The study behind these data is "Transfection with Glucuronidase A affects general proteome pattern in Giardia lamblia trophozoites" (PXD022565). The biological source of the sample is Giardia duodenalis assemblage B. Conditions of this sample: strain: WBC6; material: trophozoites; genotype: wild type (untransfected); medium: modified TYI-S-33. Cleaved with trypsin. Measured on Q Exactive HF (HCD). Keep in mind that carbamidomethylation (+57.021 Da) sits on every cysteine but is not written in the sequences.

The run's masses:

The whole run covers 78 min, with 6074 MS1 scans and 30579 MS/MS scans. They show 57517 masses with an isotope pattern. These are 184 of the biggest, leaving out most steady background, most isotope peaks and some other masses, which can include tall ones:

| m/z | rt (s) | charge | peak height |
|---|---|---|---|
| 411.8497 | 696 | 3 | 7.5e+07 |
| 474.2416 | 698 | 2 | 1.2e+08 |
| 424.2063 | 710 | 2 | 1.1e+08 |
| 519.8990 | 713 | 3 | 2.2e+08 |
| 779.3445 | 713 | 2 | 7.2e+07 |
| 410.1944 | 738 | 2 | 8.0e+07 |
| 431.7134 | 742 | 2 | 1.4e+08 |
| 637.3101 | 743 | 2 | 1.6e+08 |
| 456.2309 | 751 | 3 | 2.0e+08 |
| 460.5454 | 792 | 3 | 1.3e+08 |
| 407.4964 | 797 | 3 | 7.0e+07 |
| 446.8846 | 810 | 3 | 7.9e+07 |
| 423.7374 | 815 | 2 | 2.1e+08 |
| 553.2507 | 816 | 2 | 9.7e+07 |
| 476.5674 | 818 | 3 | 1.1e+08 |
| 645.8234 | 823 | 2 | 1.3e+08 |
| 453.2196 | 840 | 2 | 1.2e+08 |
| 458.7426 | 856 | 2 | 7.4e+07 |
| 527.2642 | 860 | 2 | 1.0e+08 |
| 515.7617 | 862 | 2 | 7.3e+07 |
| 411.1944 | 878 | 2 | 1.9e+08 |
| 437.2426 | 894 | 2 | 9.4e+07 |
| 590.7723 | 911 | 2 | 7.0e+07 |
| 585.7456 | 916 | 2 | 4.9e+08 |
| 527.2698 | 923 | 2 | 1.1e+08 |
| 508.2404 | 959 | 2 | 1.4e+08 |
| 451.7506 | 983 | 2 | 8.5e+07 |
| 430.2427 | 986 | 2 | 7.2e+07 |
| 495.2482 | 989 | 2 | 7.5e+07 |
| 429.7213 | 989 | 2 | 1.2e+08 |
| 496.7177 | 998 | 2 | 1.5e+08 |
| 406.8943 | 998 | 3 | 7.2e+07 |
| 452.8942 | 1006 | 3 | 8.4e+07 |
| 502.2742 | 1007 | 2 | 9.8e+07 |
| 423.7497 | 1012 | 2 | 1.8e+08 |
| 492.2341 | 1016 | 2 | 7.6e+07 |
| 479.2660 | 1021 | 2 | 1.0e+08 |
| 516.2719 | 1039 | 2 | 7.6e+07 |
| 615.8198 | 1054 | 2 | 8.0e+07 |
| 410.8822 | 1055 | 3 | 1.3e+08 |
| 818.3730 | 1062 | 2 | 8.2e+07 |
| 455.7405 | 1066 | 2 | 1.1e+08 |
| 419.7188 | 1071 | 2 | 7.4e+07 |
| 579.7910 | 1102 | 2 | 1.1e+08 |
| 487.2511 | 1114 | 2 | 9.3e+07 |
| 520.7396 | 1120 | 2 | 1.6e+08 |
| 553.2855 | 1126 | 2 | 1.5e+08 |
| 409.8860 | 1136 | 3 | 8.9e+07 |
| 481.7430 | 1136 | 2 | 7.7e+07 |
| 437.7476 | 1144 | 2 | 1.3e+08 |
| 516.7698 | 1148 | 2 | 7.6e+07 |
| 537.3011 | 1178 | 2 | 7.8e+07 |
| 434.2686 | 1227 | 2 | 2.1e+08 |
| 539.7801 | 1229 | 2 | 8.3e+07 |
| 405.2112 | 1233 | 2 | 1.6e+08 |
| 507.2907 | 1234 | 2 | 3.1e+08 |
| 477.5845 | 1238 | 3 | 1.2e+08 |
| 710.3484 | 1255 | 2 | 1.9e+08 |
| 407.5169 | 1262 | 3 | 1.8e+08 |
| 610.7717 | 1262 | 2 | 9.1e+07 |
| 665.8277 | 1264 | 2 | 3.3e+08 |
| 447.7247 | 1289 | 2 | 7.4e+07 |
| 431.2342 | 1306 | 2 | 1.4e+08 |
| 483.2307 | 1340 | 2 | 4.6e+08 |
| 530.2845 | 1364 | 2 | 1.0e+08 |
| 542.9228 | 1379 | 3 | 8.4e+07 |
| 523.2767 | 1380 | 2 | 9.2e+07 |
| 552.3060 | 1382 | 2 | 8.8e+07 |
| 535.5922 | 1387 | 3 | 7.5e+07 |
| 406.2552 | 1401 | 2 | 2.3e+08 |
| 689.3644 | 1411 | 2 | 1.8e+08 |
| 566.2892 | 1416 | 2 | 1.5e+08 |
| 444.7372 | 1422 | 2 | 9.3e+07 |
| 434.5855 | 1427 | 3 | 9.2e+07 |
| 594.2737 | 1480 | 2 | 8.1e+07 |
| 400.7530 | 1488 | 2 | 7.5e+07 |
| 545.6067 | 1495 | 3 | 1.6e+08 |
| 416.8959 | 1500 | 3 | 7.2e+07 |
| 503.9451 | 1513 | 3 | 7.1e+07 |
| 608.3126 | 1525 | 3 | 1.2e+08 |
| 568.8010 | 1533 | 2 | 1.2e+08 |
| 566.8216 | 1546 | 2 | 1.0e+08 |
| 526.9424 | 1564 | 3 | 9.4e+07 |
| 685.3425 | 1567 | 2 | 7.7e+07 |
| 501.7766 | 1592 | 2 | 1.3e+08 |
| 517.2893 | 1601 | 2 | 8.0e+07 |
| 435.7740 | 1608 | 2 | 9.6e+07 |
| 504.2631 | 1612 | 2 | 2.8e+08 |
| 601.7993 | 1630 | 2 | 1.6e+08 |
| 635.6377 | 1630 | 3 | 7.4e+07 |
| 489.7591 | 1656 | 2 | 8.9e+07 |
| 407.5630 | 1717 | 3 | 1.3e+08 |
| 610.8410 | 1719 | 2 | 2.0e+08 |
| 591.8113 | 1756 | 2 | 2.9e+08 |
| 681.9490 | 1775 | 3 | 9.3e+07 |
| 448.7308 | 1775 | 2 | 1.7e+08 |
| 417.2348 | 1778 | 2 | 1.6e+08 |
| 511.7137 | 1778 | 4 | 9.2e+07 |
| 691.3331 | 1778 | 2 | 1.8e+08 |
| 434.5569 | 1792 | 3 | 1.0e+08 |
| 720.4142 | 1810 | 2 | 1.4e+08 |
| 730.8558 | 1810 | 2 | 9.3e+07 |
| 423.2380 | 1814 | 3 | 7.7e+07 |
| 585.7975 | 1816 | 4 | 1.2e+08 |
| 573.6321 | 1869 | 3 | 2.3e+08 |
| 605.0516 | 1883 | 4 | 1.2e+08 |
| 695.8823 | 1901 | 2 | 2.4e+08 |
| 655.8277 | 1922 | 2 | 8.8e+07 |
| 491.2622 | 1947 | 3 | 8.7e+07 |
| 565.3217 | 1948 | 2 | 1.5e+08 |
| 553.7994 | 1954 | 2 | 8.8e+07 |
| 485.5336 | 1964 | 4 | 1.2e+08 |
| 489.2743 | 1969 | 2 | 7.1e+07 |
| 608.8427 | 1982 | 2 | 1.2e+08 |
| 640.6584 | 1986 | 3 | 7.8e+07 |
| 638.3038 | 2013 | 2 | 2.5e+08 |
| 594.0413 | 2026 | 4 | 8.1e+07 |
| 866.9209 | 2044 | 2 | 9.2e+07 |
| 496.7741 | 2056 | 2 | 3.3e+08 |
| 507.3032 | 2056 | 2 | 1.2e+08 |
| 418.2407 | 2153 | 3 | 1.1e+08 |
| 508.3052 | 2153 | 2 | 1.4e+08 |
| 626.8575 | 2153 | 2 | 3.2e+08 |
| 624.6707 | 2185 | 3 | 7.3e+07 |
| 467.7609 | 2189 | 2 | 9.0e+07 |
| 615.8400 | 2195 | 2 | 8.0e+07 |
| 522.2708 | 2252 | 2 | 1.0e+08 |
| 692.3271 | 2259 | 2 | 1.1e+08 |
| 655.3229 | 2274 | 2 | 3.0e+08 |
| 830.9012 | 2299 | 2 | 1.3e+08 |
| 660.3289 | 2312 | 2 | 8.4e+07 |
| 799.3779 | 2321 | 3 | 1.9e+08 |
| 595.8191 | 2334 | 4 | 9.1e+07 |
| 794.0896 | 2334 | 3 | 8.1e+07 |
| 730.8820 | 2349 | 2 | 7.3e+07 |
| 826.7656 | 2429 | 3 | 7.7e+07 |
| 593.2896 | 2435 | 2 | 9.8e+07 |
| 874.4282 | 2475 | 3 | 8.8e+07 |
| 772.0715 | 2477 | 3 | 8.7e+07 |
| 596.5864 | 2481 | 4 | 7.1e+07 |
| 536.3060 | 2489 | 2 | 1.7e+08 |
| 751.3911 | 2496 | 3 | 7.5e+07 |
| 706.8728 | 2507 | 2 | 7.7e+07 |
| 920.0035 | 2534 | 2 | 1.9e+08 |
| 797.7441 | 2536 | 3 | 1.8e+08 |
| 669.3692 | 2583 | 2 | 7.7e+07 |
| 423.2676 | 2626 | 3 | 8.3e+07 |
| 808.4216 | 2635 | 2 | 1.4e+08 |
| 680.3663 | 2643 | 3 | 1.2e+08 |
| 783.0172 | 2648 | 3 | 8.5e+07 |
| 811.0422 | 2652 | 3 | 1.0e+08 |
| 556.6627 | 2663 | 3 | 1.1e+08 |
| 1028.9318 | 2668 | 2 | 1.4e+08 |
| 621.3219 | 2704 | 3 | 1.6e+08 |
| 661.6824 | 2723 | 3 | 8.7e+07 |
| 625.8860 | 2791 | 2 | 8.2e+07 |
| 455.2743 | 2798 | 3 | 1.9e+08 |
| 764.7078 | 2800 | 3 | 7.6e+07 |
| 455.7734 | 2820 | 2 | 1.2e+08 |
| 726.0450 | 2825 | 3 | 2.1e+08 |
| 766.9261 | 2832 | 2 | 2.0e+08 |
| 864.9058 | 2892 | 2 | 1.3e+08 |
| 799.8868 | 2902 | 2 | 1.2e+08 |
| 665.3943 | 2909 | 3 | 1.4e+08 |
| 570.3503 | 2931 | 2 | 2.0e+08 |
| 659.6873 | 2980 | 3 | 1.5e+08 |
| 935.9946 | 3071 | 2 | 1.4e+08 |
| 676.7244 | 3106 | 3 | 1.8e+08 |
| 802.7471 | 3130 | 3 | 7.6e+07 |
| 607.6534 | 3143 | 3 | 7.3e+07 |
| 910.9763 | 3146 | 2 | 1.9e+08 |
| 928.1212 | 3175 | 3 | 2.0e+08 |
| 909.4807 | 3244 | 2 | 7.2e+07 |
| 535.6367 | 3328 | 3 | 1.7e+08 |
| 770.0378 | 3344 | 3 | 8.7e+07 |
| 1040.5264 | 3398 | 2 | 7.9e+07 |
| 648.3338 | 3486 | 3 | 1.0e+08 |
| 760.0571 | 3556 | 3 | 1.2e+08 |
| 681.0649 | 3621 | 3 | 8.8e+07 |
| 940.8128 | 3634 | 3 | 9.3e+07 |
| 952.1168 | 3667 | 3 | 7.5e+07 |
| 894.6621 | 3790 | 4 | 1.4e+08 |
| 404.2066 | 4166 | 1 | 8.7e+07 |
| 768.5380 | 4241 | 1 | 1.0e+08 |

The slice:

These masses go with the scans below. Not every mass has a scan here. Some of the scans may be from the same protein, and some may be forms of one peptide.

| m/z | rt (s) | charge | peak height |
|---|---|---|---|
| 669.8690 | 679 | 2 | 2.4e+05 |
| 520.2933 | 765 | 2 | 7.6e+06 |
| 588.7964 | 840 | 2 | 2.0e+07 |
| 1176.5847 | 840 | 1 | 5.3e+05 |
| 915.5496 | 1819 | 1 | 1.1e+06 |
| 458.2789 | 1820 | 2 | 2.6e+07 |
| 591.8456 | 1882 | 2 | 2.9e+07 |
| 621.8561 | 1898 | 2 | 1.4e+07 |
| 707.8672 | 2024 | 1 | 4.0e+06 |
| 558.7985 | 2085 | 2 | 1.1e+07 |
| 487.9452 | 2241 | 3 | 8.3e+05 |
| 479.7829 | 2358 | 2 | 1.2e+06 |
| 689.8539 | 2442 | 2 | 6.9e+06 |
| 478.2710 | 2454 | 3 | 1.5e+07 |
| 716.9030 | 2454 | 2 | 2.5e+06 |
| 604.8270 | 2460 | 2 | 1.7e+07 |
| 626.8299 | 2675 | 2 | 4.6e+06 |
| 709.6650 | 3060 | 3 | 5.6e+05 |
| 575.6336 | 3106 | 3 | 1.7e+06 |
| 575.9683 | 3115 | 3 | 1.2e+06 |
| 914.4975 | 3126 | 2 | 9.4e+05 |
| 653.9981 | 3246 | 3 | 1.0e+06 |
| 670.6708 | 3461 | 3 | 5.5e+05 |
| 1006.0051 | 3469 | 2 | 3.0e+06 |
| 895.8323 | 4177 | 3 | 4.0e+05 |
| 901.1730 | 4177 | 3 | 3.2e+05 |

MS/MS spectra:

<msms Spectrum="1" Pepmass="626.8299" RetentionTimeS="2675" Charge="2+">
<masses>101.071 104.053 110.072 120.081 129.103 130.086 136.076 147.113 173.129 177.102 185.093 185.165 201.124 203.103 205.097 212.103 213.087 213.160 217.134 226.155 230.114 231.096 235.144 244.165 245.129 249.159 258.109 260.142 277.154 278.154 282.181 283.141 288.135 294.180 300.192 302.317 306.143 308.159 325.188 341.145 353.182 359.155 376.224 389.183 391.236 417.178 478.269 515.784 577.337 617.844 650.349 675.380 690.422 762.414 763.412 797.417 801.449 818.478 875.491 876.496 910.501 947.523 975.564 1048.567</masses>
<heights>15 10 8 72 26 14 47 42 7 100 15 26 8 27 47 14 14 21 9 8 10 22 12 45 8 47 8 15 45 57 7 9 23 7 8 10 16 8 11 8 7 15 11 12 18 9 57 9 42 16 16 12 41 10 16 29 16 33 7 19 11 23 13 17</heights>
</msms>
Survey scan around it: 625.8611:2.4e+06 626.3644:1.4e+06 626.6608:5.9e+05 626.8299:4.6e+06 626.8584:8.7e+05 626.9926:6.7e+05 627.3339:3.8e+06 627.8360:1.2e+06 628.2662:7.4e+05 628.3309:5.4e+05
Peptide: GFTEQIVSIMK (fairly high)
From: RNA helicase (QR46_3743, A0A132NQ69)
Interpreted peaks: y1 +K = 147.113 | y2 +M = 278.154 | y3 +I = 391.236 | y4 +S = 478.269 | y5 +V = 577.337 | y6 +I = 690.422 | y7 +Q = 818.478 | y8 +E = 947.523 | y9 +T = 1048.567 | b2 +GF = 205.097 | b3 +T = 306.143 | y1-H2O = 129.103 | y1-NH3 = 130.086 | y2-H2O = 260.142 | y7-NH3 = 801.449 | y9-H2O(2+) = 515.784 | b3-H2O = 288.135 | b4-H2O = 417.178 | a2 = 177.102 | int. SI-CO = 173.129 | int. IV-CO = 185.165 | int. SI = 201.124 | int. TE-CO = 203.103 | int. TE-H2O = 213.087 | int. IV = 213.160 | int. EQ-CO = 230.114 | int. TE = 231.096 | int. EQ = 258.109 | int. IVS-H2O = 282.181 | int. IVS = 300.192 | int. TEQ-H2O = 341.145 | int. TEQ = 359.155 | Q immonium = 101.071 | M immonium = 104.053 | F immonium = 120.081

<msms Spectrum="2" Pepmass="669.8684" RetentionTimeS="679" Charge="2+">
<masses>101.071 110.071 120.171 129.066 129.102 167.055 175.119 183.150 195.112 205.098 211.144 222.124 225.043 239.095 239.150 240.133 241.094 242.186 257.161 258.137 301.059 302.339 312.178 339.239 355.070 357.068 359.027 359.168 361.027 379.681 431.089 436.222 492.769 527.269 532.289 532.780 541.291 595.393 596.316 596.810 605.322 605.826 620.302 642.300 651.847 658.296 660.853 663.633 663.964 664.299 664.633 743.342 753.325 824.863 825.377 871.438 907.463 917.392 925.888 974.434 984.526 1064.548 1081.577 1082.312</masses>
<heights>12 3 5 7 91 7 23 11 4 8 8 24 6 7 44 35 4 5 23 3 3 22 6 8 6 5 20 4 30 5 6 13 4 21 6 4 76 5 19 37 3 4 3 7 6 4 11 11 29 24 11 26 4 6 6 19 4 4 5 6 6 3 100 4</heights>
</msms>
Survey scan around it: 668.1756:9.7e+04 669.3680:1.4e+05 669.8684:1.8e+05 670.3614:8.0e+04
Peptide: unidentified

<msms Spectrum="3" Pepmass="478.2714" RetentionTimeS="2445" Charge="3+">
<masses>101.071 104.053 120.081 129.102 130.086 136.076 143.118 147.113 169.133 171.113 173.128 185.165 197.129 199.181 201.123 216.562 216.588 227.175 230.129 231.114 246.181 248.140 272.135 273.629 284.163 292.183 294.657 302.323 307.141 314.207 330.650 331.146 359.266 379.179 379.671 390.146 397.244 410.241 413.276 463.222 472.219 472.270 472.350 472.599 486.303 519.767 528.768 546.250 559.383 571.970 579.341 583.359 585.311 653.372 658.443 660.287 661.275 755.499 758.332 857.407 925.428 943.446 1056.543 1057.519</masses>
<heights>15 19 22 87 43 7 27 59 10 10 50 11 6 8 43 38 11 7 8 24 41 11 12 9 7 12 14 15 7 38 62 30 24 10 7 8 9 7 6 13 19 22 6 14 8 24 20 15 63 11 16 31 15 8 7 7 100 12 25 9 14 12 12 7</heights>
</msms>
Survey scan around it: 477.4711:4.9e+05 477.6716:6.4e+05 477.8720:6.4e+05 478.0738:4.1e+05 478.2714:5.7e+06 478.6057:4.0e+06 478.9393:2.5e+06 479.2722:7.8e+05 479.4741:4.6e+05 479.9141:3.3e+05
Peptide: QFMRDPVSILVK (high)
From: RNA helicase (QR46_3743, A0A132NQ69)
Interpreted peaks: y1 +K = 147.113 | y2 +V = 246.181 | y3 +L = 359.266 | y4 +I = 472.350 | y5 +S = 559.383 | y6 +V = 658.443 | y7 +P = 755.499 | y10(2+) +MRD = 579.341 | y1-H2O = 129.102 | y1-NH3 = 130.086 | b3-NH3 = 390.146 | b4-NH3 = 546.250 | b4-NH3(2+) = 273.629 | b5-H2O = 660.287 | b5-NH3 = 661.275 | b5-H2O(2+) = 330.650 | b5-NH3(2+) = 331.146 | b6-NH3 = 758.332 | b6-NH3(2+) = 379.671 | b7-NH3 = 857.407 | b8-H2O = 943.446 | b9-H2O = 1056.543 | b9-NH3 = 1057.519 | b9-H2O(2+) = 528.768 | b10-H2O(2+) = 585.311 | a1 = 101.071 | a2 = 248.140 | a3 = 379.179 | p-H2O(3+) = 472.270 | p-NH3(3+) = 472.599 | int. PV-CO = 169.133 | int. SI-CO = 173.128 | int. PV = 197.129 | int. IL-CO = 199.181 | int. SI = 201.123 | int. IL = 227.175 | int. RD = 272.135 | int. PVS = 284.163 | int. SIL = 314.207 | int. PVSI = 397.244 | int. VSIL = 413.276 | M immonium = 104.053 | F immonium = 120.081

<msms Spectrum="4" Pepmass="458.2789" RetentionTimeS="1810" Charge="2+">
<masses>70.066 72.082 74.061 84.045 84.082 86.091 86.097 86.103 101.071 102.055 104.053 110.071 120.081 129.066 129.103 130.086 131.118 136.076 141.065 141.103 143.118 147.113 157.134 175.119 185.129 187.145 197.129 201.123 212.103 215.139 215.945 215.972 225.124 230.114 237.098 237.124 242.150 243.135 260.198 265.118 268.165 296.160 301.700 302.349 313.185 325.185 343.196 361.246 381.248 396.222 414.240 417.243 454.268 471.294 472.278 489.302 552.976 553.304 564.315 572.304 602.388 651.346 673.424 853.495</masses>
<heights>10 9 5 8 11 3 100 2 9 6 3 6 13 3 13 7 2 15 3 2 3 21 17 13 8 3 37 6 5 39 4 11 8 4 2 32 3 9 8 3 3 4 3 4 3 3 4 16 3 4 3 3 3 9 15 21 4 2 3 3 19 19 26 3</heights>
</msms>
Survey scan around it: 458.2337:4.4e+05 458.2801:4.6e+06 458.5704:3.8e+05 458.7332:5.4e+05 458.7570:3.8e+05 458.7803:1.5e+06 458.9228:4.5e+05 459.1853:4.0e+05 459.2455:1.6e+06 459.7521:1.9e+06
Peptide: ELALQTLK (high)
From: RNA helicase (QR46_3743, A0A132NQ69)
Interpreted peaks: y1 +K = 147.113 | y2 +L = 260.198 | y3 +T = 361.246 | y4 +Q = 489.302 | y5 +L = 602.388 | y5(2+) = 301.700 | y6 +A = 673.424 | b2 +EL = 243.135 | y1-H2O = 129.103 | y1-NH3 = 130.086 | y4-H2O = 471.294 | y4-NH3 = 472.278 | b2-H2O = 225.124 | b3-H2O = 296.160 | a1 = 102.055 | a2 = 215.139 | int. LA-CO = 157.134 | int. LA = 185.129 | int. QT-H2O = 212.103 | int. QT = 230.114 | int. LQ = 242.150 | int. ALQ = 313.185 | int. LQT-H2O = 325.185 | int. LQT = 343.196 | T immonium = 74.061 | E-H2O immonium = 84.045 | K-NH3 immonium = 84.082 | L/I immonium = 86.097 | Q immonium = 101.071

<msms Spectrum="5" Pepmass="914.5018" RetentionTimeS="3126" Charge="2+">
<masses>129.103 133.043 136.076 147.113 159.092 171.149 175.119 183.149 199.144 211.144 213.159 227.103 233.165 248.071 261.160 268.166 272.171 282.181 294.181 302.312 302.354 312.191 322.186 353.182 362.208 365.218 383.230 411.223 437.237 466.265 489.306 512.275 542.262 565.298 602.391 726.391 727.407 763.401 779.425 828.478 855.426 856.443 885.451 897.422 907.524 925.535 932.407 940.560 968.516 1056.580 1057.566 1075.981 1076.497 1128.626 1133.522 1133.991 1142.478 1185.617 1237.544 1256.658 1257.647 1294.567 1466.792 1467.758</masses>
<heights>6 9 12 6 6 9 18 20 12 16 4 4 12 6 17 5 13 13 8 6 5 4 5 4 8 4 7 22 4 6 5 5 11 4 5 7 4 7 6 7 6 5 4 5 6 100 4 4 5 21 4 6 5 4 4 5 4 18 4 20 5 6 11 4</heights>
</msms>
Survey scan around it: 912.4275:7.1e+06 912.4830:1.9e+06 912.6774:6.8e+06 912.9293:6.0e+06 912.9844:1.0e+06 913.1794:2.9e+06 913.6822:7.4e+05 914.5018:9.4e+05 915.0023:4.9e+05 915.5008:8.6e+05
Peptide: LFTPLAEMPPEIQTIK (high)
Interpreted peaks: y1 +K = 147.113 | y4 +QTI = 489.306 | y5 +I = 602.391 | y7 +PE = 828.478 | y8 +P = 925.535 | y9 +M = 1056.580 | y10 +E = 1185.617 | y11 +A = 1256.658 | y13 +PL = 1466.792 | b2 +LF = 261.160 | b3 +T = 362.208 | b13 = 1467.758 | y1-H2O = 129.103 | y8-H2O = 907.524 | b8-H2O = 885.451 | a2 = 233.165 | int. PL-CO = 183.149 | int. PL = 211.144 | int. PE = 227.103 | int. PLA = 282.181 | int. TPL-H2O = 294.181 | int. TPL = 312.191 | int. TPLA = 383.230 | int. PLAE = 411.223 | int. PPEI = 437.237 | int. PLAEM = 542.262 | int. PPEIQ = 565.298

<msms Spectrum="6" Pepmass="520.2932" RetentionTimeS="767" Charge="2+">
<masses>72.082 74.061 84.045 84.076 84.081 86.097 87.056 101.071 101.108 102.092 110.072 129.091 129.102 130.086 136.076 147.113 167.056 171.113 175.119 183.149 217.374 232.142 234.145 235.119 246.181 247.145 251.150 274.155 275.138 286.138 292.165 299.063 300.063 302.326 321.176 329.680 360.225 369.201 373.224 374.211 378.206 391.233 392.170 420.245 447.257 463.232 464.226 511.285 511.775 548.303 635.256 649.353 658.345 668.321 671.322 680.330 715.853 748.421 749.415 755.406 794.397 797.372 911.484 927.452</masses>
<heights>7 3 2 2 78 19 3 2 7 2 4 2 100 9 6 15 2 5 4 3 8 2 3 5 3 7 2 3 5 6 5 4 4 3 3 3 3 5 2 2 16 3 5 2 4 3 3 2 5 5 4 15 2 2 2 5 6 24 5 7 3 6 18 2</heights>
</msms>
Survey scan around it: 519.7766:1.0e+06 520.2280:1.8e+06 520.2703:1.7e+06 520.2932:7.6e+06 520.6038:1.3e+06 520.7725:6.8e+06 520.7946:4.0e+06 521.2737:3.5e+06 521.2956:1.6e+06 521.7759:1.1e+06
Peptide: KYVTTSNVK (high)
From: RNA helicase (QR46_3743, A0A132NQ69)
Interpreted peaks: y1 +K = 147.113 | y2 +V = 246.181 | y3 +N = 360.225 | y4 +S = 447.257 | y5 +T = 548.303 | y6 +T = 649.353 | y7 +V = 748.421 | y8 +Y = 911.484 | b2 +KY = 292.165 | b3 +V = 391.233 | b7 = 794.397 | y1-H2O = 129.102 | y1-NH3 = 130.086 | b2-H2O = 274.155 | b2-NH3 = 275.138 | b3-H2O = 373.224 | b3-NH3 = 374.211 | a1 = 101.108 | p-H2O(2+) = 511.285 | p-NH3(2+) = 511.775 | V immonium = 72.082 | T immonium = 74.061 | K-NH3 immonium = 84.081 | N immonium = 87.056 | Y immonium = 136.076
Likely interfering peptide: LGDPHTVSSK, charge 2, m/z 520.77; its peaks: b2 = 171.113 | y2 = 234.145 | b3 = 286.138 | y3 = 321.176 | y4 = 420.245 | y7 = 755.406 | y9 = 927.452

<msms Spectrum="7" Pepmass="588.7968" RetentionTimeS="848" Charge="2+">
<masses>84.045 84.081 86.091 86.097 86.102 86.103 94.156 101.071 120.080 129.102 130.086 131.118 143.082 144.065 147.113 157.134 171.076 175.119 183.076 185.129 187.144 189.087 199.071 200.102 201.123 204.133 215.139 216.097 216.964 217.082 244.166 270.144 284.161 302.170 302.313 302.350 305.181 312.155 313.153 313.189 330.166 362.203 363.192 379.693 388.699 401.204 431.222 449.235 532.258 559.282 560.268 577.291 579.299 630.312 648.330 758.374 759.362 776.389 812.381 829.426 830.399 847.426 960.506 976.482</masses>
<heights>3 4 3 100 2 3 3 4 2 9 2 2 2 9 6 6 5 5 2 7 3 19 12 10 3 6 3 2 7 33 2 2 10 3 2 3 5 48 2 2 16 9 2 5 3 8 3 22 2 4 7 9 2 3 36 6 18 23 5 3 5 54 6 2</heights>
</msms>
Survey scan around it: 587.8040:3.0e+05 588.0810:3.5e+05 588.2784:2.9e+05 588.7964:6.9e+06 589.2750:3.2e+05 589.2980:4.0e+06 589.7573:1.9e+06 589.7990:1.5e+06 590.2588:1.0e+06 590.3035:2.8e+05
Peptide: DTIAQAQSGTGK (high)
From: RNA helicase (QR46_3743, A0A132NQ69)
Interpreted peaks: y1 +K = 147.113 | y2 +G = 204.133 | y3 +T = 305.181 | y4 +G = 362.203 | y5 +S = 449.235 | y6 +Q = 577.291 | y7 +A = 648.330 | y8 +Q = 776.389 | y8(2+) = 388.699 | y9 +A = 847.426 | y10 +I = 960.506 | b2 +DT = 217.082 | b3 +I = 330.166 | b4 +A = 401.204 | y1-H2O = 129.102 | y1-NH3 = 130.086 | y5-H2O = 431.222 | y6-H2O = 559.282 | y6-NH3 = 560.268 | y8-H2O = 758.374 | y8-NH3 = 759.362 | y8-H2O(2+) = 379.693 | y9-NH3 = 830.399 | b2-H2O = 199.071 | b3-H2O = 312.155 | a2 = 189.087 | a3 = 302.170 | int. IA-CO = 157.134 | int. IA = 185.129 | int. TI-CO = 187.144 | int. AQ = 200.102 | int. TI = 215.139 | int. QS = 216.097 | int. IAQ = 313.189 | Q-NH3 immonium = 84.045 | K-NH3 immonium = 84.081 | L/I immonium = 86.097 | Q immonium = 101.071

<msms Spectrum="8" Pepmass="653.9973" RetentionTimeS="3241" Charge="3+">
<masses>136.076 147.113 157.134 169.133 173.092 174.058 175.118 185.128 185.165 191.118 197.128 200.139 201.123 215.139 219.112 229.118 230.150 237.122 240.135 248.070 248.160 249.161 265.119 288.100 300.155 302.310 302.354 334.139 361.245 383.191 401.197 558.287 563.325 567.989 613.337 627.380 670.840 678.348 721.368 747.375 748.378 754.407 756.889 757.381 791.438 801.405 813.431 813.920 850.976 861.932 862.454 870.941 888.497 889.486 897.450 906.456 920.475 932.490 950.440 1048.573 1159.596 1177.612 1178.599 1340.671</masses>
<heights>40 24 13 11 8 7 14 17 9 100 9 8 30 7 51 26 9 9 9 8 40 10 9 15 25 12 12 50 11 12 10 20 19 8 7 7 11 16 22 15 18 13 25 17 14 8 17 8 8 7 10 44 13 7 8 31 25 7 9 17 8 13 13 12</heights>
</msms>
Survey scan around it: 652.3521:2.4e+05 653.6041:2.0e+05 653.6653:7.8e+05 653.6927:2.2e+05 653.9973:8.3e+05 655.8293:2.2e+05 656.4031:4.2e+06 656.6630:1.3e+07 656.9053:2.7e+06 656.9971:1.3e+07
Peptide: FADLATYEKELDMALTK via the M+1 peak (fairly high)
Interpreted peaks: y1 +K = 147.113 | y2 +T = 248.160 | y3 +L = 361.245 | y5 +MA = 563.325 | y6 +D = 678.348 | y7 +L = 791.438 | y8 +E = 920.475 | y9 +K = 1048.573 | y10 +E = 1177.612 | y11 +Y = 1340.671 | y11(2+) = 670.840 | y12(2+) +T = 721.368 | y13(2+) +A = 756.889 | y14(2+) +L = 813.431 | y15(2+) +D = 870.941 | y16(2+) +A = 906.456 | b2 +FA = 219.112 | b3 +D = 334.139 | y2-H2O = 230.150 | y10-H2O = 1159.596 | y13-NH3(2+) = 748.378 | y15-H2O(2+) = 861.932 | y16-H2O(2+) = 897.450 | a2 = 191.118 | int. LA-CO = 157.134 | int. AT = 173.092 | int. LA = 185.128 | int. LT-H2O = 197.128 | int. DL-CO = 201.123 | int. LT = 215.139 | int. DL = 229.118 | int. TY-CO = 237.122 | int. TY = 265.119 | int. ADL = 300.155 | Y immonium = 136.076

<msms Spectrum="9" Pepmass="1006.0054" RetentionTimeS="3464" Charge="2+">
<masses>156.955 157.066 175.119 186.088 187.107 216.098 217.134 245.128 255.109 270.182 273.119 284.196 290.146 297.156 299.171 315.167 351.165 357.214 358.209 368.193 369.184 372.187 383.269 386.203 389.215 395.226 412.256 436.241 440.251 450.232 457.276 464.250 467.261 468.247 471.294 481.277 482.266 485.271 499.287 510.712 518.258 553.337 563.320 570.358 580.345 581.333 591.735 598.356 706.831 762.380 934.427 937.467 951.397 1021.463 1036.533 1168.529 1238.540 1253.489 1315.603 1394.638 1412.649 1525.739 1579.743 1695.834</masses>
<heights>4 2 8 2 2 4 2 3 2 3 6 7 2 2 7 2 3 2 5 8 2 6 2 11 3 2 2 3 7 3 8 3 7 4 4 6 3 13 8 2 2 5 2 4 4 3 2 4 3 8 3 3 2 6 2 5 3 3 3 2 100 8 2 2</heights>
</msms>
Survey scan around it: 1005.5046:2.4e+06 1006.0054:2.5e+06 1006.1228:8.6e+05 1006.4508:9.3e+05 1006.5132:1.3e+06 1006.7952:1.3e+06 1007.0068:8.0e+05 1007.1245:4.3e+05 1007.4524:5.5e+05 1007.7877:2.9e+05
Peptide: VSQGLIPFFSGDMIEVDR via the M+1 peak (high)
Interpreted peaks: y1 +R = 175.119 | y2 +D = 290.146 | y3 +V = 389.215 | y4 +E = 518.258 | y6 +MI = 762.380 | y8 +GD = 934.427 | y9 +S = 1021.463 | y10 +F = 1168.529 | y11 +F = 1315.603 | y12 +P = 1412.649 | y12(2+) = 706.831 | y13 +I = 1525.739 | y15 +GL = 1695.834 | b2 +VS = 187.107 | b3 +Q = 315.167 | b4 +G = 372.187 | b5 +L = 485.271 | b6 +I = 598.356 | y2-NH3 = 273.119 | y12-H2O = 1394.638 | b3-H2O = 297.156 | b5-H2O = 467.261 | b5-NH3 = 468.247 | b6-H2O = 580.345 | b6-NH3 = 581.333 | a5 = 457.276 | a6 = 570.358 | int. QG = 186.088 | int. SQ = 216.098 | int. PF-CO = 217.134 | int. PF = 245.128 | int. GLI = 284.196 | int. QGL = 299.171 | int. SQGL = 386.203 | int. QGLI = 412.256 | int. LIPF = 471.294

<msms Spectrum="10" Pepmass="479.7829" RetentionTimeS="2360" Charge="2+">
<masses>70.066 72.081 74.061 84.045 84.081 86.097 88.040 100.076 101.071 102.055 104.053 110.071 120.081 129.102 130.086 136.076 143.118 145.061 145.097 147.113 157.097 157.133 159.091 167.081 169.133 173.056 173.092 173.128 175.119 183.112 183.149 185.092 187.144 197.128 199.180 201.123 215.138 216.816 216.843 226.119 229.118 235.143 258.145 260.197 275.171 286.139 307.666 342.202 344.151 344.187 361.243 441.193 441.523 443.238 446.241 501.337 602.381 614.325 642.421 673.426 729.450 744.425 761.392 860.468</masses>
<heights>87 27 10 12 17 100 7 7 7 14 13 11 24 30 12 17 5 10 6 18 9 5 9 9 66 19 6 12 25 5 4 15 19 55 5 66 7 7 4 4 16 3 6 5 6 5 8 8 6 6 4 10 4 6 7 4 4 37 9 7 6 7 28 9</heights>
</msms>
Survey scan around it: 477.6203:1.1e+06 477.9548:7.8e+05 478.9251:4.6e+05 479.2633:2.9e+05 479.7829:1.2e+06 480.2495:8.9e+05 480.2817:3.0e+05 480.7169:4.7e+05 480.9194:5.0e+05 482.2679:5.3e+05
Compared with scan 4, the neutral mass is about 43.01 Da heavier. The peaks in common include scan 4's y1, y2, y3, y5 and y6. Shifted by that mass: that scan's b2 to 286.139.
Peptide: (carb)-ELALQTLK (medium)
From: RNA helicase (QR46_3743, A0A132NQ69), if the peptide is right
Interpreted peaks: y1 +K = 147.113 | y2 +L = 260.197 | y3 +T = 361.243 | y5 +LQ = 602.381 | y6 +A = 673.426 | b1 +(carb)-E = 173.056 | b2 +L = 286.139 | y1-H2O = 129.102 | y1-NH3 = 130.086 | a1 = 145.061 | a2 = 258.145 | T immonium = 74.061 | E-H2O immonium = 84.045 | K-NH3 immonium = 84.081 | L/I immonium = 86.097 | Q immonium = 101.071 | E immonium = 102.055

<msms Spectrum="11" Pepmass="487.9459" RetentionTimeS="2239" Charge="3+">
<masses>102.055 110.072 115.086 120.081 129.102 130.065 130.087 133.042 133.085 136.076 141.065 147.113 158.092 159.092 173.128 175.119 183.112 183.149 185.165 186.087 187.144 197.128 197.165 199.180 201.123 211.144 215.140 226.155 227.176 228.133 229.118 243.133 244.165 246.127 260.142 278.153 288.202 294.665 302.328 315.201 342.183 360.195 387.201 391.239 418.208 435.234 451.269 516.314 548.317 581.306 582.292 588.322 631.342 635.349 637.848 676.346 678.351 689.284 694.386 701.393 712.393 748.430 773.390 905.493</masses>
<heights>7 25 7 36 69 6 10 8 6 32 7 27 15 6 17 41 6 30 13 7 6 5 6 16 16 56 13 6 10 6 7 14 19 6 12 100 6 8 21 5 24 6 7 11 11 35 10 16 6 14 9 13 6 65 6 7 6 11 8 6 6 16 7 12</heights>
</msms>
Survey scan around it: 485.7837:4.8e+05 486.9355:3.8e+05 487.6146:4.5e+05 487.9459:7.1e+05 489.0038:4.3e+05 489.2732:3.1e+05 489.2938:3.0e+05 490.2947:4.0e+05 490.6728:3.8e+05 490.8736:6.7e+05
Peptide: KIESVGFLHYIR (fairly high)
Interpreted peaks: y1 +R = 175.119 | y2 +I = 288.202 | y3 +Y = 451.269 | y4 +H = 588.322 | y4(2+) = 294.665 | y7 +GFL = 905.493 | y1-NH3 = 158.092 | b11-H2O(2+) = 635.349 | E immonium = 102.055 | H immonium = 110.072 | F immonium = 120.081 | Y immonium = 136.076

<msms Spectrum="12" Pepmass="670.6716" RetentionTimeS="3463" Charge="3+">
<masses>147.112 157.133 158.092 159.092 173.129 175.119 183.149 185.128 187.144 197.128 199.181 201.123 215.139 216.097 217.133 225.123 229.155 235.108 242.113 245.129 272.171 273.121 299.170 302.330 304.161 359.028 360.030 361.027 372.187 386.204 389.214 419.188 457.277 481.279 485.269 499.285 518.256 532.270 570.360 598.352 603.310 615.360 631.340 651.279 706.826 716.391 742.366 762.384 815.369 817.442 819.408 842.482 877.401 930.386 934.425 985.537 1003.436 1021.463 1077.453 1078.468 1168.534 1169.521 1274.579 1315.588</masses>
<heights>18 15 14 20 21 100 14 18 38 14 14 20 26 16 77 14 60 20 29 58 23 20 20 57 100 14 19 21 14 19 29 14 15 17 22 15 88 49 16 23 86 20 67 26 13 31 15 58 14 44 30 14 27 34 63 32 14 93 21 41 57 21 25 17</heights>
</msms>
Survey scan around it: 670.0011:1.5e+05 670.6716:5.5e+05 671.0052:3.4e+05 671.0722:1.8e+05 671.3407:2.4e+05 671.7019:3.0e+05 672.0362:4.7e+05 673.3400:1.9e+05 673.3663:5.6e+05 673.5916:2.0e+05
Peptide: VSQGLIPFFSGDMIEVDR (high)
Interpreted peaks: y1 +R = 175.119 | y3 +VD = 389.214 | y4 +E = 518.256 | y5 +I = 631.340 | y6 +M = 762.384 | y7 +D = 877.401 | y8 +G = 934.425 | y9 +S = 1021.463 | y10 +F = 1168.534 | y11 +F = 1315.588 | y12(2+) +P = 706.826 | b4 = 372.187 | b5 +L = 485.269 | b6 +I = 598.352 | b8 +PF = 842.482 | y1-NH3 = 158.092 | y2-NH3 = 273.121 | y9-H2O = 1003.436 | a5 = 457.277 | a6 = 570.360 | int. QGL = 299.170 | int. SQGL = 386.204 | int. PFFSGD = 651.279

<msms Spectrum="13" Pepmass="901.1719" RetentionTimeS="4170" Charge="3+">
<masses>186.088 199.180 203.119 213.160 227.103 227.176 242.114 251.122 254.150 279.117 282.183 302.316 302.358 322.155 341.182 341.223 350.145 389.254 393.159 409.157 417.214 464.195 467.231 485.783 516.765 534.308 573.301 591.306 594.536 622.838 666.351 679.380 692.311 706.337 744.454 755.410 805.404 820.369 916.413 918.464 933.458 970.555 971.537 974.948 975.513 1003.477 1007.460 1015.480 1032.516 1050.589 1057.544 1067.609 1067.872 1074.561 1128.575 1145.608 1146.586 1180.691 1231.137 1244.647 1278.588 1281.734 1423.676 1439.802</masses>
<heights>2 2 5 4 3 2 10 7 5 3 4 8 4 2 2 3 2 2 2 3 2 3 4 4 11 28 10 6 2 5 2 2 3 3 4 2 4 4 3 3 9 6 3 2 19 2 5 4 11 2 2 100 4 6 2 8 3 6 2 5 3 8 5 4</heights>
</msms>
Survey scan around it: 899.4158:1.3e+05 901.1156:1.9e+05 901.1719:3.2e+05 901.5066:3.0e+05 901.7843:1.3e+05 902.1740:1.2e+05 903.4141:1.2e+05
Peptide: FMNADIQIVLVSATLP(ox)PEILELTR via the M+2 peak (low); or FM(ox)NADIQIVLVSATLPPEILELTR via the M+2 peak (low)
From: RNA helicase (QR46_3743, A0A132NQ69)
Interpreted peaks, assuming the first: y3 +LTR = 389.254 | y6 +ILE = 744.454 | y8 +PE = 970.555 | y8(2+) = 485.783 | b2 +FM = 279.117 | b3 +N = 393.159 | b4 +A = 464.195 | b6 +DI = 692.311 | b7 +Q = 820.369 | b8 +I = 933.458 | b9 +V = 1032.516 | b10 +L = 1145.608 | b11 +V = 1244.647 | b8-NH3 = 916.413 | b9-NH3 = 1015.480 | b10-NH3 = 1128.575 | a2 = 251.122

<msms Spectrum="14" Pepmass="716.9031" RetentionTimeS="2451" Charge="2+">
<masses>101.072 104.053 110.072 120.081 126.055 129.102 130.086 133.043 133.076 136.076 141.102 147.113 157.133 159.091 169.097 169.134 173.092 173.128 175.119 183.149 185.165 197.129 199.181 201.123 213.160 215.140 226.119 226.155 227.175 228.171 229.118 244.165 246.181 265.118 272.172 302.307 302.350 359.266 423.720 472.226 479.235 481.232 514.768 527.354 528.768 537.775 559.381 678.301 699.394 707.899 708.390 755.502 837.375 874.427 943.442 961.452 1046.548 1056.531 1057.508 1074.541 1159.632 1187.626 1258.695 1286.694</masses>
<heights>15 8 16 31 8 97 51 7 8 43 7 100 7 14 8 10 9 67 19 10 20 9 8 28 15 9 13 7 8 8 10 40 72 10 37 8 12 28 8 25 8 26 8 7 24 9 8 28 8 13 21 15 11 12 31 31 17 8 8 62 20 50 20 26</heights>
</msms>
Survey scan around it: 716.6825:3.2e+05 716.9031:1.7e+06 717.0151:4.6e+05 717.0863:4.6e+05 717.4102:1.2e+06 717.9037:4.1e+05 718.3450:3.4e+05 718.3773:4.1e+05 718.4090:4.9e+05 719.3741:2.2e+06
Same neutral mass as scan 3, in a different charge state and at about the same time. Shared peaks include that scan's y1, y2, y3, y5 and y7.
Peptide: QFMRDPVSILVK (high)
From: RNA helicase (QR46_3743, A0A132NQ69)
Interpreted peaks: y1 +K = 147.113 | y2 +V = 246.181 | y3 +L = 359.266 | y5 +SI = 559.381 | y7 +PV = 755.502 | b5 = 678.301 | b7 +PV = 874.427 | b8 +S = 961.452 | b8(2+) = 481.232 | b9 +I = 1074.541 | b9(2+) = 537.775 | b10 +L = 1187.626 | b11 +V = 1286.694 | y1-H2O = 129.102 | y1-NH3 = 130.086 | y2-H2O = 228.171 | b8-H2O = 943.442 | b8-H2O(2+) = 472.226 | b9-H2O = 1056.531 | b9-NH3 = 1057.508 | b9-H2O(2+) = 528.768 | a1 = 101.072 | a9 = 1046.548 | a10 = 1159.632 | a11 = 1258.695 | p-H2O(2+) = 707.899 | p-NH3(2+) = 708.390 | int. PV-CO = 169.134 | int. SI-CO = 173.128 | int. LV-CO = 185.165 | int. PV = 197.129 | int. IL-CO = 199.181 | int. SI = 201.123 | int. LV = 213.160 | int. IL = 227.175 | M immonium = 104.053 | F immonium = 120.081

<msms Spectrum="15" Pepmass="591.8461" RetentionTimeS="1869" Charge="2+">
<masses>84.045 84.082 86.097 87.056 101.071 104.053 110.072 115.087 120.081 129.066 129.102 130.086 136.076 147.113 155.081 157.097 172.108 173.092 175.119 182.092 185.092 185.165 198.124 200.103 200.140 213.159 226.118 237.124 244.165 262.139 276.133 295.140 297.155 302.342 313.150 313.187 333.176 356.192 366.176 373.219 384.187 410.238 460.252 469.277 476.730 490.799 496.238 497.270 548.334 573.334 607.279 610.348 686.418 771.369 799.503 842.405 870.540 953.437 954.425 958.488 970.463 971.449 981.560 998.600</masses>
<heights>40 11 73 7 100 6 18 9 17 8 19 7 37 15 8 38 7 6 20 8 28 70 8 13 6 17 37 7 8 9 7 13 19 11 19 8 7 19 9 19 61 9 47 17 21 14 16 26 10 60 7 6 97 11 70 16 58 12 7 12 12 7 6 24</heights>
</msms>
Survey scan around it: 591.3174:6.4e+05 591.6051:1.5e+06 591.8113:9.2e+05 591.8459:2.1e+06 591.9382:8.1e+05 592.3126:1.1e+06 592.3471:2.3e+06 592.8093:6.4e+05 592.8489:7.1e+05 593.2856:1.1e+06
Peptide: SPQAIILSPTR (high)
From: RNA helicase (QR46_3743, A0A132NQ69)
Interpreted peaks: y1 +R = 175.119 | y3 +PT = 373.219 | y4 +S = 460.252 | y5 +L = 573.334 | y6 +I = 686.418 | y7 +I = 799.503 | y8 +A = 870.540 | y9 +Q = 998.600 | y10(2+) +P = 548.334 | b2 +SP = 185.092 | b3 +Q = 313.150 | b4 +A = 384.187 | b5 +I = 497.270 | y3-NH3 = 356.192 | y9-H2O(2+) = 490.799 | b3-H2O = 295.140 | b4-H2O = 366.176 | a2 = 157.097 | a5 = 469.277 | int. QA-CO = 172.108 | int. PQ-CO = 198.124 | int. QA = 200.103 | int. PQ = 226.118 | int. PQA = 297.155 | int. QAI = 313.187 | int. PQAI = 410.238 | Q-NH3 immonium = 84.045 | L/I immonium = 86.097 | Q immonium = 101.071
Likely interfering peptide: LVQAFQYADK, charge 2, m/z 591.81; its peaks: y1 = 147.113 | b2 = 213.159 | y2 = 262.139 | y3 = 333.176 | y4 = 496.238 | y6 = 771.369 | y7 = 842.405 | y8 = 970.463

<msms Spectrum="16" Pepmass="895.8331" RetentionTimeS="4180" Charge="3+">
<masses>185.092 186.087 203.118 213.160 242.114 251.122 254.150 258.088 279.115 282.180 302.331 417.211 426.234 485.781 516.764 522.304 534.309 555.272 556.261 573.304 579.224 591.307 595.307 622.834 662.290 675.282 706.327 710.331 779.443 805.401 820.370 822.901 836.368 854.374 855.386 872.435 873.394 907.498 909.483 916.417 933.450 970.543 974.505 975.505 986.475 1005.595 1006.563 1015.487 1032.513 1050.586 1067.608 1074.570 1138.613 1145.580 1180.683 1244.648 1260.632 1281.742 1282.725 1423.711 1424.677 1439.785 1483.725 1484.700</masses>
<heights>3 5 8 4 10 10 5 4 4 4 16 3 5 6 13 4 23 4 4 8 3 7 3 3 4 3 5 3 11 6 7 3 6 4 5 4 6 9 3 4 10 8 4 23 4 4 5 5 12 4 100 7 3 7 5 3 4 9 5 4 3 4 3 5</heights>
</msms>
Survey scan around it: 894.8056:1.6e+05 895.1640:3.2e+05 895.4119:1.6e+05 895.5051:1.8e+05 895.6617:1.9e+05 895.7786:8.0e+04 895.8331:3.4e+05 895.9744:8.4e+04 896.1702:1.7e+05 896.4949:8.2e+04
Peptide: FMNADIQIVLVSATLPPEILELTR via the M+2 peak (fairly high)
From: RNA helicase (QR46_3743, A0A132NQ69)
Interpreted peaks: y8 = 970.543 | y8(2+) = 485.781 | y9 +P = 1067.608 | y9(2+) = 534.309 | y10 +L = 1180.683 | y11 +T = 1281.742 | y13 +SA = 1439.785 | b2 +FM = 279.115 | b5 +NAD = 579.224 | b7 +IQ = 820.370 | b8 +I = 933.450 | b9 +V = 1032.513 | b10 +L = 1145.580 | b11 +V = 1244.648 | y9-NH3 = 1050.586 | b6-NH3 = 675.282 | b8-NH3 = 916.417 | b9-NH3 = 1015.487 | a2 = 251.122 | int. NA = 186.087 | int. IV = 213.160

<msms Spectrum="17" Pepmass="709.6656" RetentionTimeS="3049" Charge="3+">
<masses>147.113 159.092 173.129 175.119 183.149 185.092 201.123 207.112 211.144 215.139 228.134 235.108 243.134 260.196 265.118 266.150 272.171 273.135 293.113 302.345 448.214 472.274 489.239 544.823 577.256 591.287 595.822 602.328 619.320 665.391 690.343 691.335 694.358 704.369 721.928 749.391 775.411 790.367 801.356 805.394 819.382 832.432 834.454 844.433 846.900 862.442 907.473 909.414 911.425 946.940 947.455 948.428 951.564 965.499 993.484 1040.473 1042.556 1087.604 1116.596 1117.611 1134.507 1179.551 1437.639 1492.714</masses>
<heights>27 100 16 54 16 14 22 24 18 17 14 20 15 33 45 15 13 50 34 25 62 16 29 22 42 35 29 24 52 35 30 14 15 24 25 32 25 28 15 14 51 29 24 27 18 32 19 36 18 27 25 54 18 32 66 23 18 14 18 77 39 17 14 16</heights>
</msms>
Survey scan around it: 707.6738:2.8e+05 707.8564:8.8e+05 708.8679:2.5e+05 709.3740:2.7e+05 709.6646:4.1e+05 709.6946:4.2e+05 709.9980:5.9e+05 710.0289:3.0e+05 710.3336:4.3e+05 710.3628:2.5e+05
Peptide: RYAAEIASMWEELEGSER (high)
Interpreted peaks: y1 +R = 175.119 | y4 +GSE = 448.214 | y5 +E = 577.256 | y6 +L = 690.343 | y7 +E = 819.382 | y8 +E = 948.428 | y9 +W = 1134.507 | b5 = 591.287 | b6 +I = 704.369 | b7 +A = 775.411 | b8 +S = 862.442 | b9 +M = 993.484 | b10 +W = 1179.551 | b12 +EE = 1437.639 | b8-H2O = 844.433 | W immonium = 159.092

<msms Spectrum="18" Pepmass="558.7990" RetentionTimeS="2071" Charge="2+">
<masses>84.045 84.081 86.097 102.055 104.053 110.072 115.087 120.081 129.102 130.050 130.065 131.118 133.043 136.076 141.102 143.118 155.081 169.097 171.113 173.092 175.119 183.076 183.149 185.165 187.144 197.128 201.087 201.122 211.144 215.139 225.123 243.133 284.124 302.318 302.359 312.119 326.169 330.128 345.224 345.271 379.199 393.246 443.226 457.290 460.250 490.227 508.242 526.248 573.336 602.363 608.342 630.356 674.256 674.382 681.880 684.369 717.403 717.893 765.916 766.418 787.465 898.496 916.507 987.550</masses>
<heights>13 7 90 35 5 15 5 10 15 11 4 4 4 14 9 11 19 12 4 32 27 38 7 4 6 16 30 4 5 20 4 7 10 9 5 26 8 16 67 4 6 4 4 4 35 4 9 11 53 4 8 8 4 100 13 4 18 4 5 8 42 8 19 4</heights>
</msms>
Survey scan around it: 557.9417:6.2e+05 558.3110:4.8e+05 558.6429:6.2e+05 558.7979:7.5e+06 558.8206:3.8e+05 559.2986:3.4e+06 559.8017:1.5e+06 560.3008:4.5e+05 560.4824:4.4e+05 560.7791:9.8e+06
Peptide: EAELTLDGIR (high)
From: RNA helicase (QR46_3743, A0A132NQ69)
Interpreted peaks: y1 +R = 175.119 | y3 +GI = 345.224 | y4 +D = 460.250 | y5 +L = 573.336 | y6 +T = 674.382 | y7 +L = 787.465 | y8 +E = 916.507 | y9 +A = 987.550 | b2 +EA = 201.087 | b3 +E = 330.128 | y4-NH3 = 443.226 | y8-H2O = 898.496 | b2-H2O = 183.076 | b3-H2O = 312.119 | b5-H2O = 526.248 | a1 = 102.055 | a2 = 173.092 | int. GI-CO = 143.118 | int. GI = 171.113 | int. LT-CO = 187.144 | int. LT-H2O = 197.128 | int. LT = 215.139 | int. EL-H2O = 225.123 | int. EL = 243.133 | E-H2O immonium = 84.045 | L/I immonium = 86.097

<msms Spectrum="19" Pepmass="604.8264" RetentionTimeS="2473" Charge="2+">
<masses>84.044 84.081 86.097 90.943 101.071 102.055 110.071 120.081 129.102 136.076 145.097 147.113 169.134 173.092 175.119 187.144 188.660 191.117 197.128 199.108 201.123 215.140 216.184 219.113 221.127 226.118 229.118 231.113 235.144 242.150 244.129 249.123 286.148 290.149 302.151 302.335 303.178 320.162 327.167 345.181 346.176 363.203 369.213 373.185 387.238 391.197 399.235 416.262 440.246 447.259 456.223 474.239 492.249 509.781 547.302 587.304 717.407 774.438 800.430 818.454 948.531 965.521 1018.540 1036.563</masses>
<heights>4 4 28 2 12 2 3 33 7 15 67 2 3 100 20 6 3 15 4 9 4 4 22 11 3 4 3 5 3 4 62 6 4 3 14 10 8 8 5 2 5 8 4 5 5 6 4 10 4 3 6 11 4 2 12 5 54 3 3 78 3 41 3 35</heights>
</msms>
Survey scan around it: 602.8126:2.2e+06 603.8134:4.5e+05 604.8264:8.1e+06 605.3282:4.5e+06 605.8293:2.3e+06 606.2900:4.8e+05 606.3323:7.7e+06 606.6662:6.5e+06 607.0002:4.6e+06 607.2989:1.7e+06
Peptide: TAAFTIGMLQR (high)
From: RNA helicase (QR46_3743, A0A132NQ69)
Interpreted peaks: y1 +R = 175.119 | y2 +Q = 303.178 | y3 +L = 416.262 | y4 +M = 547.302 | y6 +IG = 717.407 | y7 +T = 818.454 | y8 +F = 965.521 | y9 +A = 1036.563 | b2 +TA = 173.092 | b3 +A = 244.129 | b4 +F = 391.197 | b5 +T = 492.249 | y2-NH3 = 286.148 | y3-NH3 = 399.235 | y9-H2O = 1018.540 | y9-H2O(2+) = 509.781 | b3-H2O = 226.118 | b4-H2O = 373.185 | b5-H2O = 474.239 | a2 = 145.097 | a4 = 363.203 | int. TI-CO = 187.144 | int. AF-CO = 191.117 | int. TI-H2O = 197.128 | int. TI = 215.140 | int. AF = 219.113 | int. FT-CO = 221.127 | int. FT-H2O = 231.113 | int. LQ = 242.150 | int. FT = 249.123 | int. AAF = 290.149 | int. IGM = 302.151 | int. AFT = 320.162 | Q-NH3 immonium = 84.044 | L/I immonium = 86.097 | Q immonium = 101.071 | F immonium = 120.081

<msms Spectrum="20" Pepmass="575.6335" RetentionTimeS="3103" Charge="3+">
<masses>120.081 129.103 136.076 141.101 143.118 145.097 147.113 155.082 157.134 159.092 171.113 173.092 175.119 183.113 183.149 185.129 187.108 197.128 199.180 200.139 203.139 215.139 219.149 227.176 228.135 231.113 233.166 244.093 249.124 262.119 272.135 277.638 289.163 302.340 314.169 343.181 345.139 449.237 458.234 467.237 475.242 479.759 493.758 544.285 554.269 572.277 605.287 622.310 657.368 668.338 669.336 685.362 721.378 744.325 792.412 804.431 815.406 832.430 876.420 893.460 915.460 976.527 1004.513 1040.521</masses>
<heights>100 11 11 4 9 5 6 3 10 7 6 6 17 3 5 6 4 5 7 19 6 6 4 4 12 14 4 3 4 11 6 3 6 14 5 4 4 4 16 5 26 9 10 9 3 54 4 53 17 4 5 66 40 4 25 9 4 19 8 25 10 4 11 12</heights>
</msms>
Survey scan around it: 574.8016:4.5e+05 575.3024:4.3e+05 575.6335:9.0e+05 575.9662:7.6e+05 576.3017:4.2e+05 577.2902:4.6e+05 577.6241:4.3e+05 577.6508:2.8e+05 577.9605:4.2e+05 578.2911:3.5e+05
Peptide: RDGATALFTAVFWNR (high)
Interpreted peaks: y1 +R = 175.119 | y2 +N = 289.163 | y3 +W = 475.242 | y4 +F = 622.310 | y5 +V = 721.378 | y6 +A = 792.412 | y7 +T = 893.460 | y8 +F = 1040.521 | b2 +RD = 272.135 | b6 = 572.277 | b7 +L = 685.362 | b7(2+) = 343.181 | b8 +F = 832.430 | b9(2+) +T = 467.237 | b10 +A = 1004.513 | y4-NH3 = 605.287 | b6-H2O = 554.269 | b6-H2O(2+) = 277.638 | b7-NH3 = 668.338 | b8-NH3 = 815.406 | b9-H2O = 915.460 | b9-H2O(2+) = 458.234 | b10-H2O(2+) = 493.758 | a6 = 544.285 | a7 = 657.368 | a8 = 804.431 | int. AV-CO = 143.118 | int. AT-CO = 145.097 | int. AT-H2O = 155.082 | int. AL-CO = 157.134 | int. AV = 171.113 | int. AT = 173.092 | int. AL = 185.129 | int. FT-H2O = 231.113 | int. DGA = 244.093 | int. FT = 249.124 | int. DGAT = 345.139 | F immonium = 120.081 | W immonium = 159.092

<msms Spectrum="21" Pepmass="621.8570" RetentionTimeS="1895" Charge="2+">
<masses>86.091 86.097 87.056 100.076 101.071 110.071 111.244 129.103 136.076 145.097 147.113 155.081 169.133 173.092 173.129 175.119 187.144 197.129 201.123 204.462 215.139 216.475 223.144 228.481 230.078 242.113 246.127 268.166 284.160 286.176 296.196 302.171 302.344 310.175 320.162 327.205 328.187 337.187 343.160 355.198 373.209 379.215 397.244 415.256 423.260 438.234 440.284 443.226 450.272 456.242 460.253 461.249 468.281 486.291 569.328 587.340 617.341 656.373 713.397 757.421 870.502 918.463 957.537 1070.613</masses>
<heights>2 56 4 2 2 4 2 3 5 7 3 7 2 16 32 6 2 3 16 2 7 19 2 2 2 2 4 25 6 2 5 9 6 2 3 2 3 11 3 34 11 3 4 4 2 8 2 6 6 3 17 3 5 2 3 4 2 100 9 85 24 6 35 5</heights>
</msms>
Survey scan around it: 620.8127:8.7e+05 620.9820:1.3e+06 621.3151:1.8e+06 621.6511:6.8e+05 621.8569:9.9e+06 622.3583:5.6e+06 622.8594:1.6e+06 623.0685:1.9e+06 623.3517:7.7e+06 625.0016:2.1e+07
Peptide: ATLSITPVPTSR (high)
Interpreted peaks: y1 +R = 175.119 | y4 +PTS = 460.253 | y6 +PV = 656.373 | y7 +T = 757.421 | y7(2+) = 379.215 | y8 +I = 870.502 | y9 +S = 957.537 | y10 +L = 1070.613 | b2 +AT = 173.092 | b3 +L = 286.176 | b4 +S = 373.209 | b5 +I = 486.291 | b6 +T = 587.340 | y4-NH3 = 443.226 | b2-H2O = 155.081 | b3-H2O = 268.166 | b4-H2O = 355.198 | b5-H2O = 468.281 | b6-H2O = 569.328 | a2 = 145.097 | int. PV-CO = 169.133 | int. LS-CO = 173.129 | int. TL-CO = 187.144 | int. PV = 197.129 | int. LS = 201.123 | int. TL = 215.139 | int. TLS-H2O = 284.160 | int. TLS = 302.171 | int. TLSI = 415.256 | L/I immonium = 86.097

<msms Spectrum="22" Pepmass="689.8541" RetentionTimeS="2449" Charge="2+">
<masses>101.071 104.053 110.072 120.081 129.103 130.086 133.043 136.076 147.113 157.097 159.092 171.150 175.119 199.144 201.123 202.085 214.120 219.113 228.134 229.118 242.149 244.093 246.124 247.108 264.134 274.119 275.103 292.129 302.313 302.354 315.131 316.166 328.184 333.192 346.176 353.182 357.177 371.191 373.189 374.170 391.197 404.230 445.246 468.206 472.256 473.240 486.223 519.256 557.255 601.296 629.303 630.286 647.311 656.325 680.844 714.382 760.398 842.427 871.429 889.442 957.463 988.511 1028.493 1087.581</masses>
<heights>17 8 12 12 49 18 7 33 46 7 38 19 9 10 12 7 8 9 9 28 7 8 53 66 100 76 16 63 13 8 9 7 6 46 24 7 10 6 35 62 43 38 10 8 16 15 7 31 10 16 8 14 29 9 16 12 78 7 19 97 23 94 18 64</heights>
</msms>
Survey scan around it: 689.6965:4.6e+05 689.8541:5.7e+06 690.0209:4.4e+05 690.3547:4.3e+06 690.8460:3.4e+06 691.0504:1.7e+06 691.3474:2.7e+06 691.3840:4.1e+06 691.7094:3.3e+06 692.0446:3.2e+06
Peptide: QYVVELQDAWK (high)
From: RNA helicase (QR46_3743, A0A132NQ69)
Interpreted peaks: y1 +K = 147.113 | y2 +W = 333.192 | y3 +A = 404.230 | y4 +D = 519.256 | y5 +Q = 647.311 | y6 +L = 760.398 | y7 +E = 889.442 | y8 +V = 988.511 | y9 +V = 1087.581 | b2 +QY = 292.129 | b3 +V = 391.197 | y1-H2O = 129.103 | y1-NH3 = 130.086 | y2-NH3 = 316.166 | y5-H2O = 629.303 | y5-NH3 = 630.286 | y7-H2O = 871.429 | b2-H2O = 274.119 | b2-NH3 = 275.103 | b3-H2O = 373.189 | b3-NH3 = 374.170 | b4-H2O = 472.256 | b4-NH3 = 473.240 | b5-H2O = 601.296 | b6-H2O = 714.382 | b8-H2O = 957.463 | a1 = 101.071 | a2 = 264.134 | p-H2O(2+) = 680.844 | int. VV-CO = 171.150 | int. VV = 199.144 | int. VE-CO = 201.123 | int. VE = 229.118 | int. LQ = 242.149 | int. QD = 244.093 | int. QDA = 315.131 | int. VVE = 328.184 | int. ELQ-H2O = 353.182 | int. LQD = 357.177 | int. ELQ = 371.191 | int. ELQD = 486.223 | Y immonium = 136.076 | W immonium = 159.092

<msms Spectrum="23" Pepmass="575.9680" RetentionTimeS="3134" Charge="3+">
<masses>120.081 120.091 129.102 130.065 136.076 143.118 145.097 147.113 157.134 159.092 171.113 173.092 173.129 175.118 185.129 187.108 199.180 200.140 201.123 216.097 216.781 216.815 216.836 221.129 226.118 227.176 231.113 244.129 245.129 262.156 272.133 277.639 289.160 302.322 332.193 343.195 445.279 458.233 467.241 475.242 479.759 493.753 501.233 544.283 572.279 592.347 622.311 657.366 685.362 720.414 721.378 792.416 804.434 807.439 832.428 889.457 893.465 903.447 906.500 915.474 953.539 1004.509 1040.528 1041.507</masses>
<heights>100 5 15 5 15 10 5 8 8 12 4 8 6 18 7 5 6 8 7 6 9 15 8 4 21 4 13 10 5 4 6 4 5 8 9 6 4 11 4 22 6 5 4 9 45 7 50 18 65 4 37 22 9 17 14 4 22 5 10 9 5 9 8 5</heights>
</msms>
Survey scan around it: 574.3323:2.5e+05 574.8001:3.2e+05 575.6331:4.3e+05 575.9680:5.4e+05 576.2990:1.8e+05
Peptide: RDGATALFTAVFWNR via the M+1 peak (high)
Interpreted peaks: y1 +R = 175.118 | y2 +N = 289.160 | y3 +W = 475.242 | y4 +F = 622.311 | y5 +V = 721.378 | y6 +A = 792.416 | y7 +T = 893.465 | y8 +F = 1040.528 | b2 +RD = 272.133 | b5 +GAT = 501.233 | b6 +A = 572.279 | b7 +L = 685.362 | b8 +F = 832.428 | b9(2+) +T = 467.241 | b10 +A = 1004.509 | b6-H2O(2+) = 277.639 | b9-H2O = 915.474 | b9-H2O(2+) = 458.233 | b10-H2O(2+) = 493.753 | a6 = 544.283 | a7 = 657.366 | a8 = 804.434 | int. AV-CO = 143.118 | int. AT-CO = 145.097 | int. AL-CO = 157.134 | int. AV = 171.113 | int. AT = 173.092 | int. AL = 185.129 | int. ATA-H2O = 226.118 | int. ATA = 244.129 | int. ALF = 332.193 | F immonium = 120.081 | W immonium = 159.092

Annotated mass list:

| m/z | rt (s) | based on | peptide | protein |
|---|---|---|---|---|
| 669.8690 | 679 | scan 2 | unassigned | - |
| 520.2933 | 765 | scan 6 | KYVTTSNVK | RNA helicase (A0A132NQ69) |
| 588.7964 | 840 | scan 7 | DTIAQAQSGTGK | RNA helicase (A0A132NQ69) |
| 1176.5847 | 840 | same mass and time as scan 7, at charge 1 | DTIAQAQSGTGK | RNA helicase (A0A132NQ69) |
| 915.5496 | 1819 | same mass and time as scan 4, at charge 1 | ELALQTLK | RNA helicase (A0A132NQ69) |
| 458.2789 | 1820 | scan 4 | ELALQTLK | RNA helicase (A0A132NQ69) |
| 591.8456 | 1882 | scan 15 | SPQAIILSPTR | RNA helicase (A0A132NQ69) |
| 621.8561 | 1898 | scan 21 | ATLSITPVPTSR | - |
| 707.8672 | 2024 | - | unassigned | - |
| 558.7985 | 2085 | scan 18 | EAELTLDGIR | RNA helicase (A0A132NQ69) |
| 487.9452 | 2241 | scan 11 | KIESVGFLHYIR | - |
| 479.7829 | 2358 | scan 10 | (carb)-ELALQTLK (uncertain) | RNA helicase (A0A132NQ69), if the peptide is right |
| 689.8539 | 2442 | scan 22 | QYVVELQDAWK | RNA helicase (A0A132NQ69) |
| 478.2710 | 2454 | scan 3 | QFMRDPVSILVK | RNA helicase (A0A132NQ69) |
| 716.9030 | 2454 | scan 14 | QFMRDPVSILVK | RNA helicase (A0A132NQ69) |
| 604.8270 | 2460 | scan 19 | TAAFTIGMLQR | RNA helicase (A0A132NQ69) |
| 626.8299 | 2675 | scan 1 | GFTEQIVSIMK | RNA helicase (A0A132NQ69) |
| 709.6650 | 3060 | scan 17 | RYAAEIASMWEELEGSER | - |
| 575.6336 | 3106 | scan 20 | RDGATALFTAVFWNR | - |
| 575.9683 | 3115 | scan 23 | RDGATALFTAVFWNR via the M+1 peak | - |
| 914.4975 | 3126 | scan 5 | LFTPLAEMPPEIQTIK | - |
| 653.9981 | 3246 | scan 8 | FADLATYEKELDMALTK via the M+1 peak | - |
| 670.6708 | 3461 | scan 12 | VSQGLIPFFSGDMIEVDR | - |
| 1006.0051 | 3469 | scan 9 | VSQGLIPFFSGDMIEVDR via the M+1 peak | - |
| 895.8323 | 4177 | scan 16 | FMNADIQIVLVSATLPPEILELTR via the M+2 peak | RNA helicase (A0A132NQ69) |
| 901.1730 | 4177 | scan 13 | FMNADIQIVLVSATLP(ox)PEILELTR via the M+2 peak (site uncertain) | RNA helicase (A0A132NQ69) |

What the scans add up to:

- Scans 1, 3, 4, 6, 7, 13, 14, 15, 16, 18, 19 and 22: 10 peptides of RNA helicase (QR46_3743, A0A132NQ69). These scans cover residues 59-81, 88-106, 155-163 and 177-244 of its 391 residues. Scan 10 may belong here too.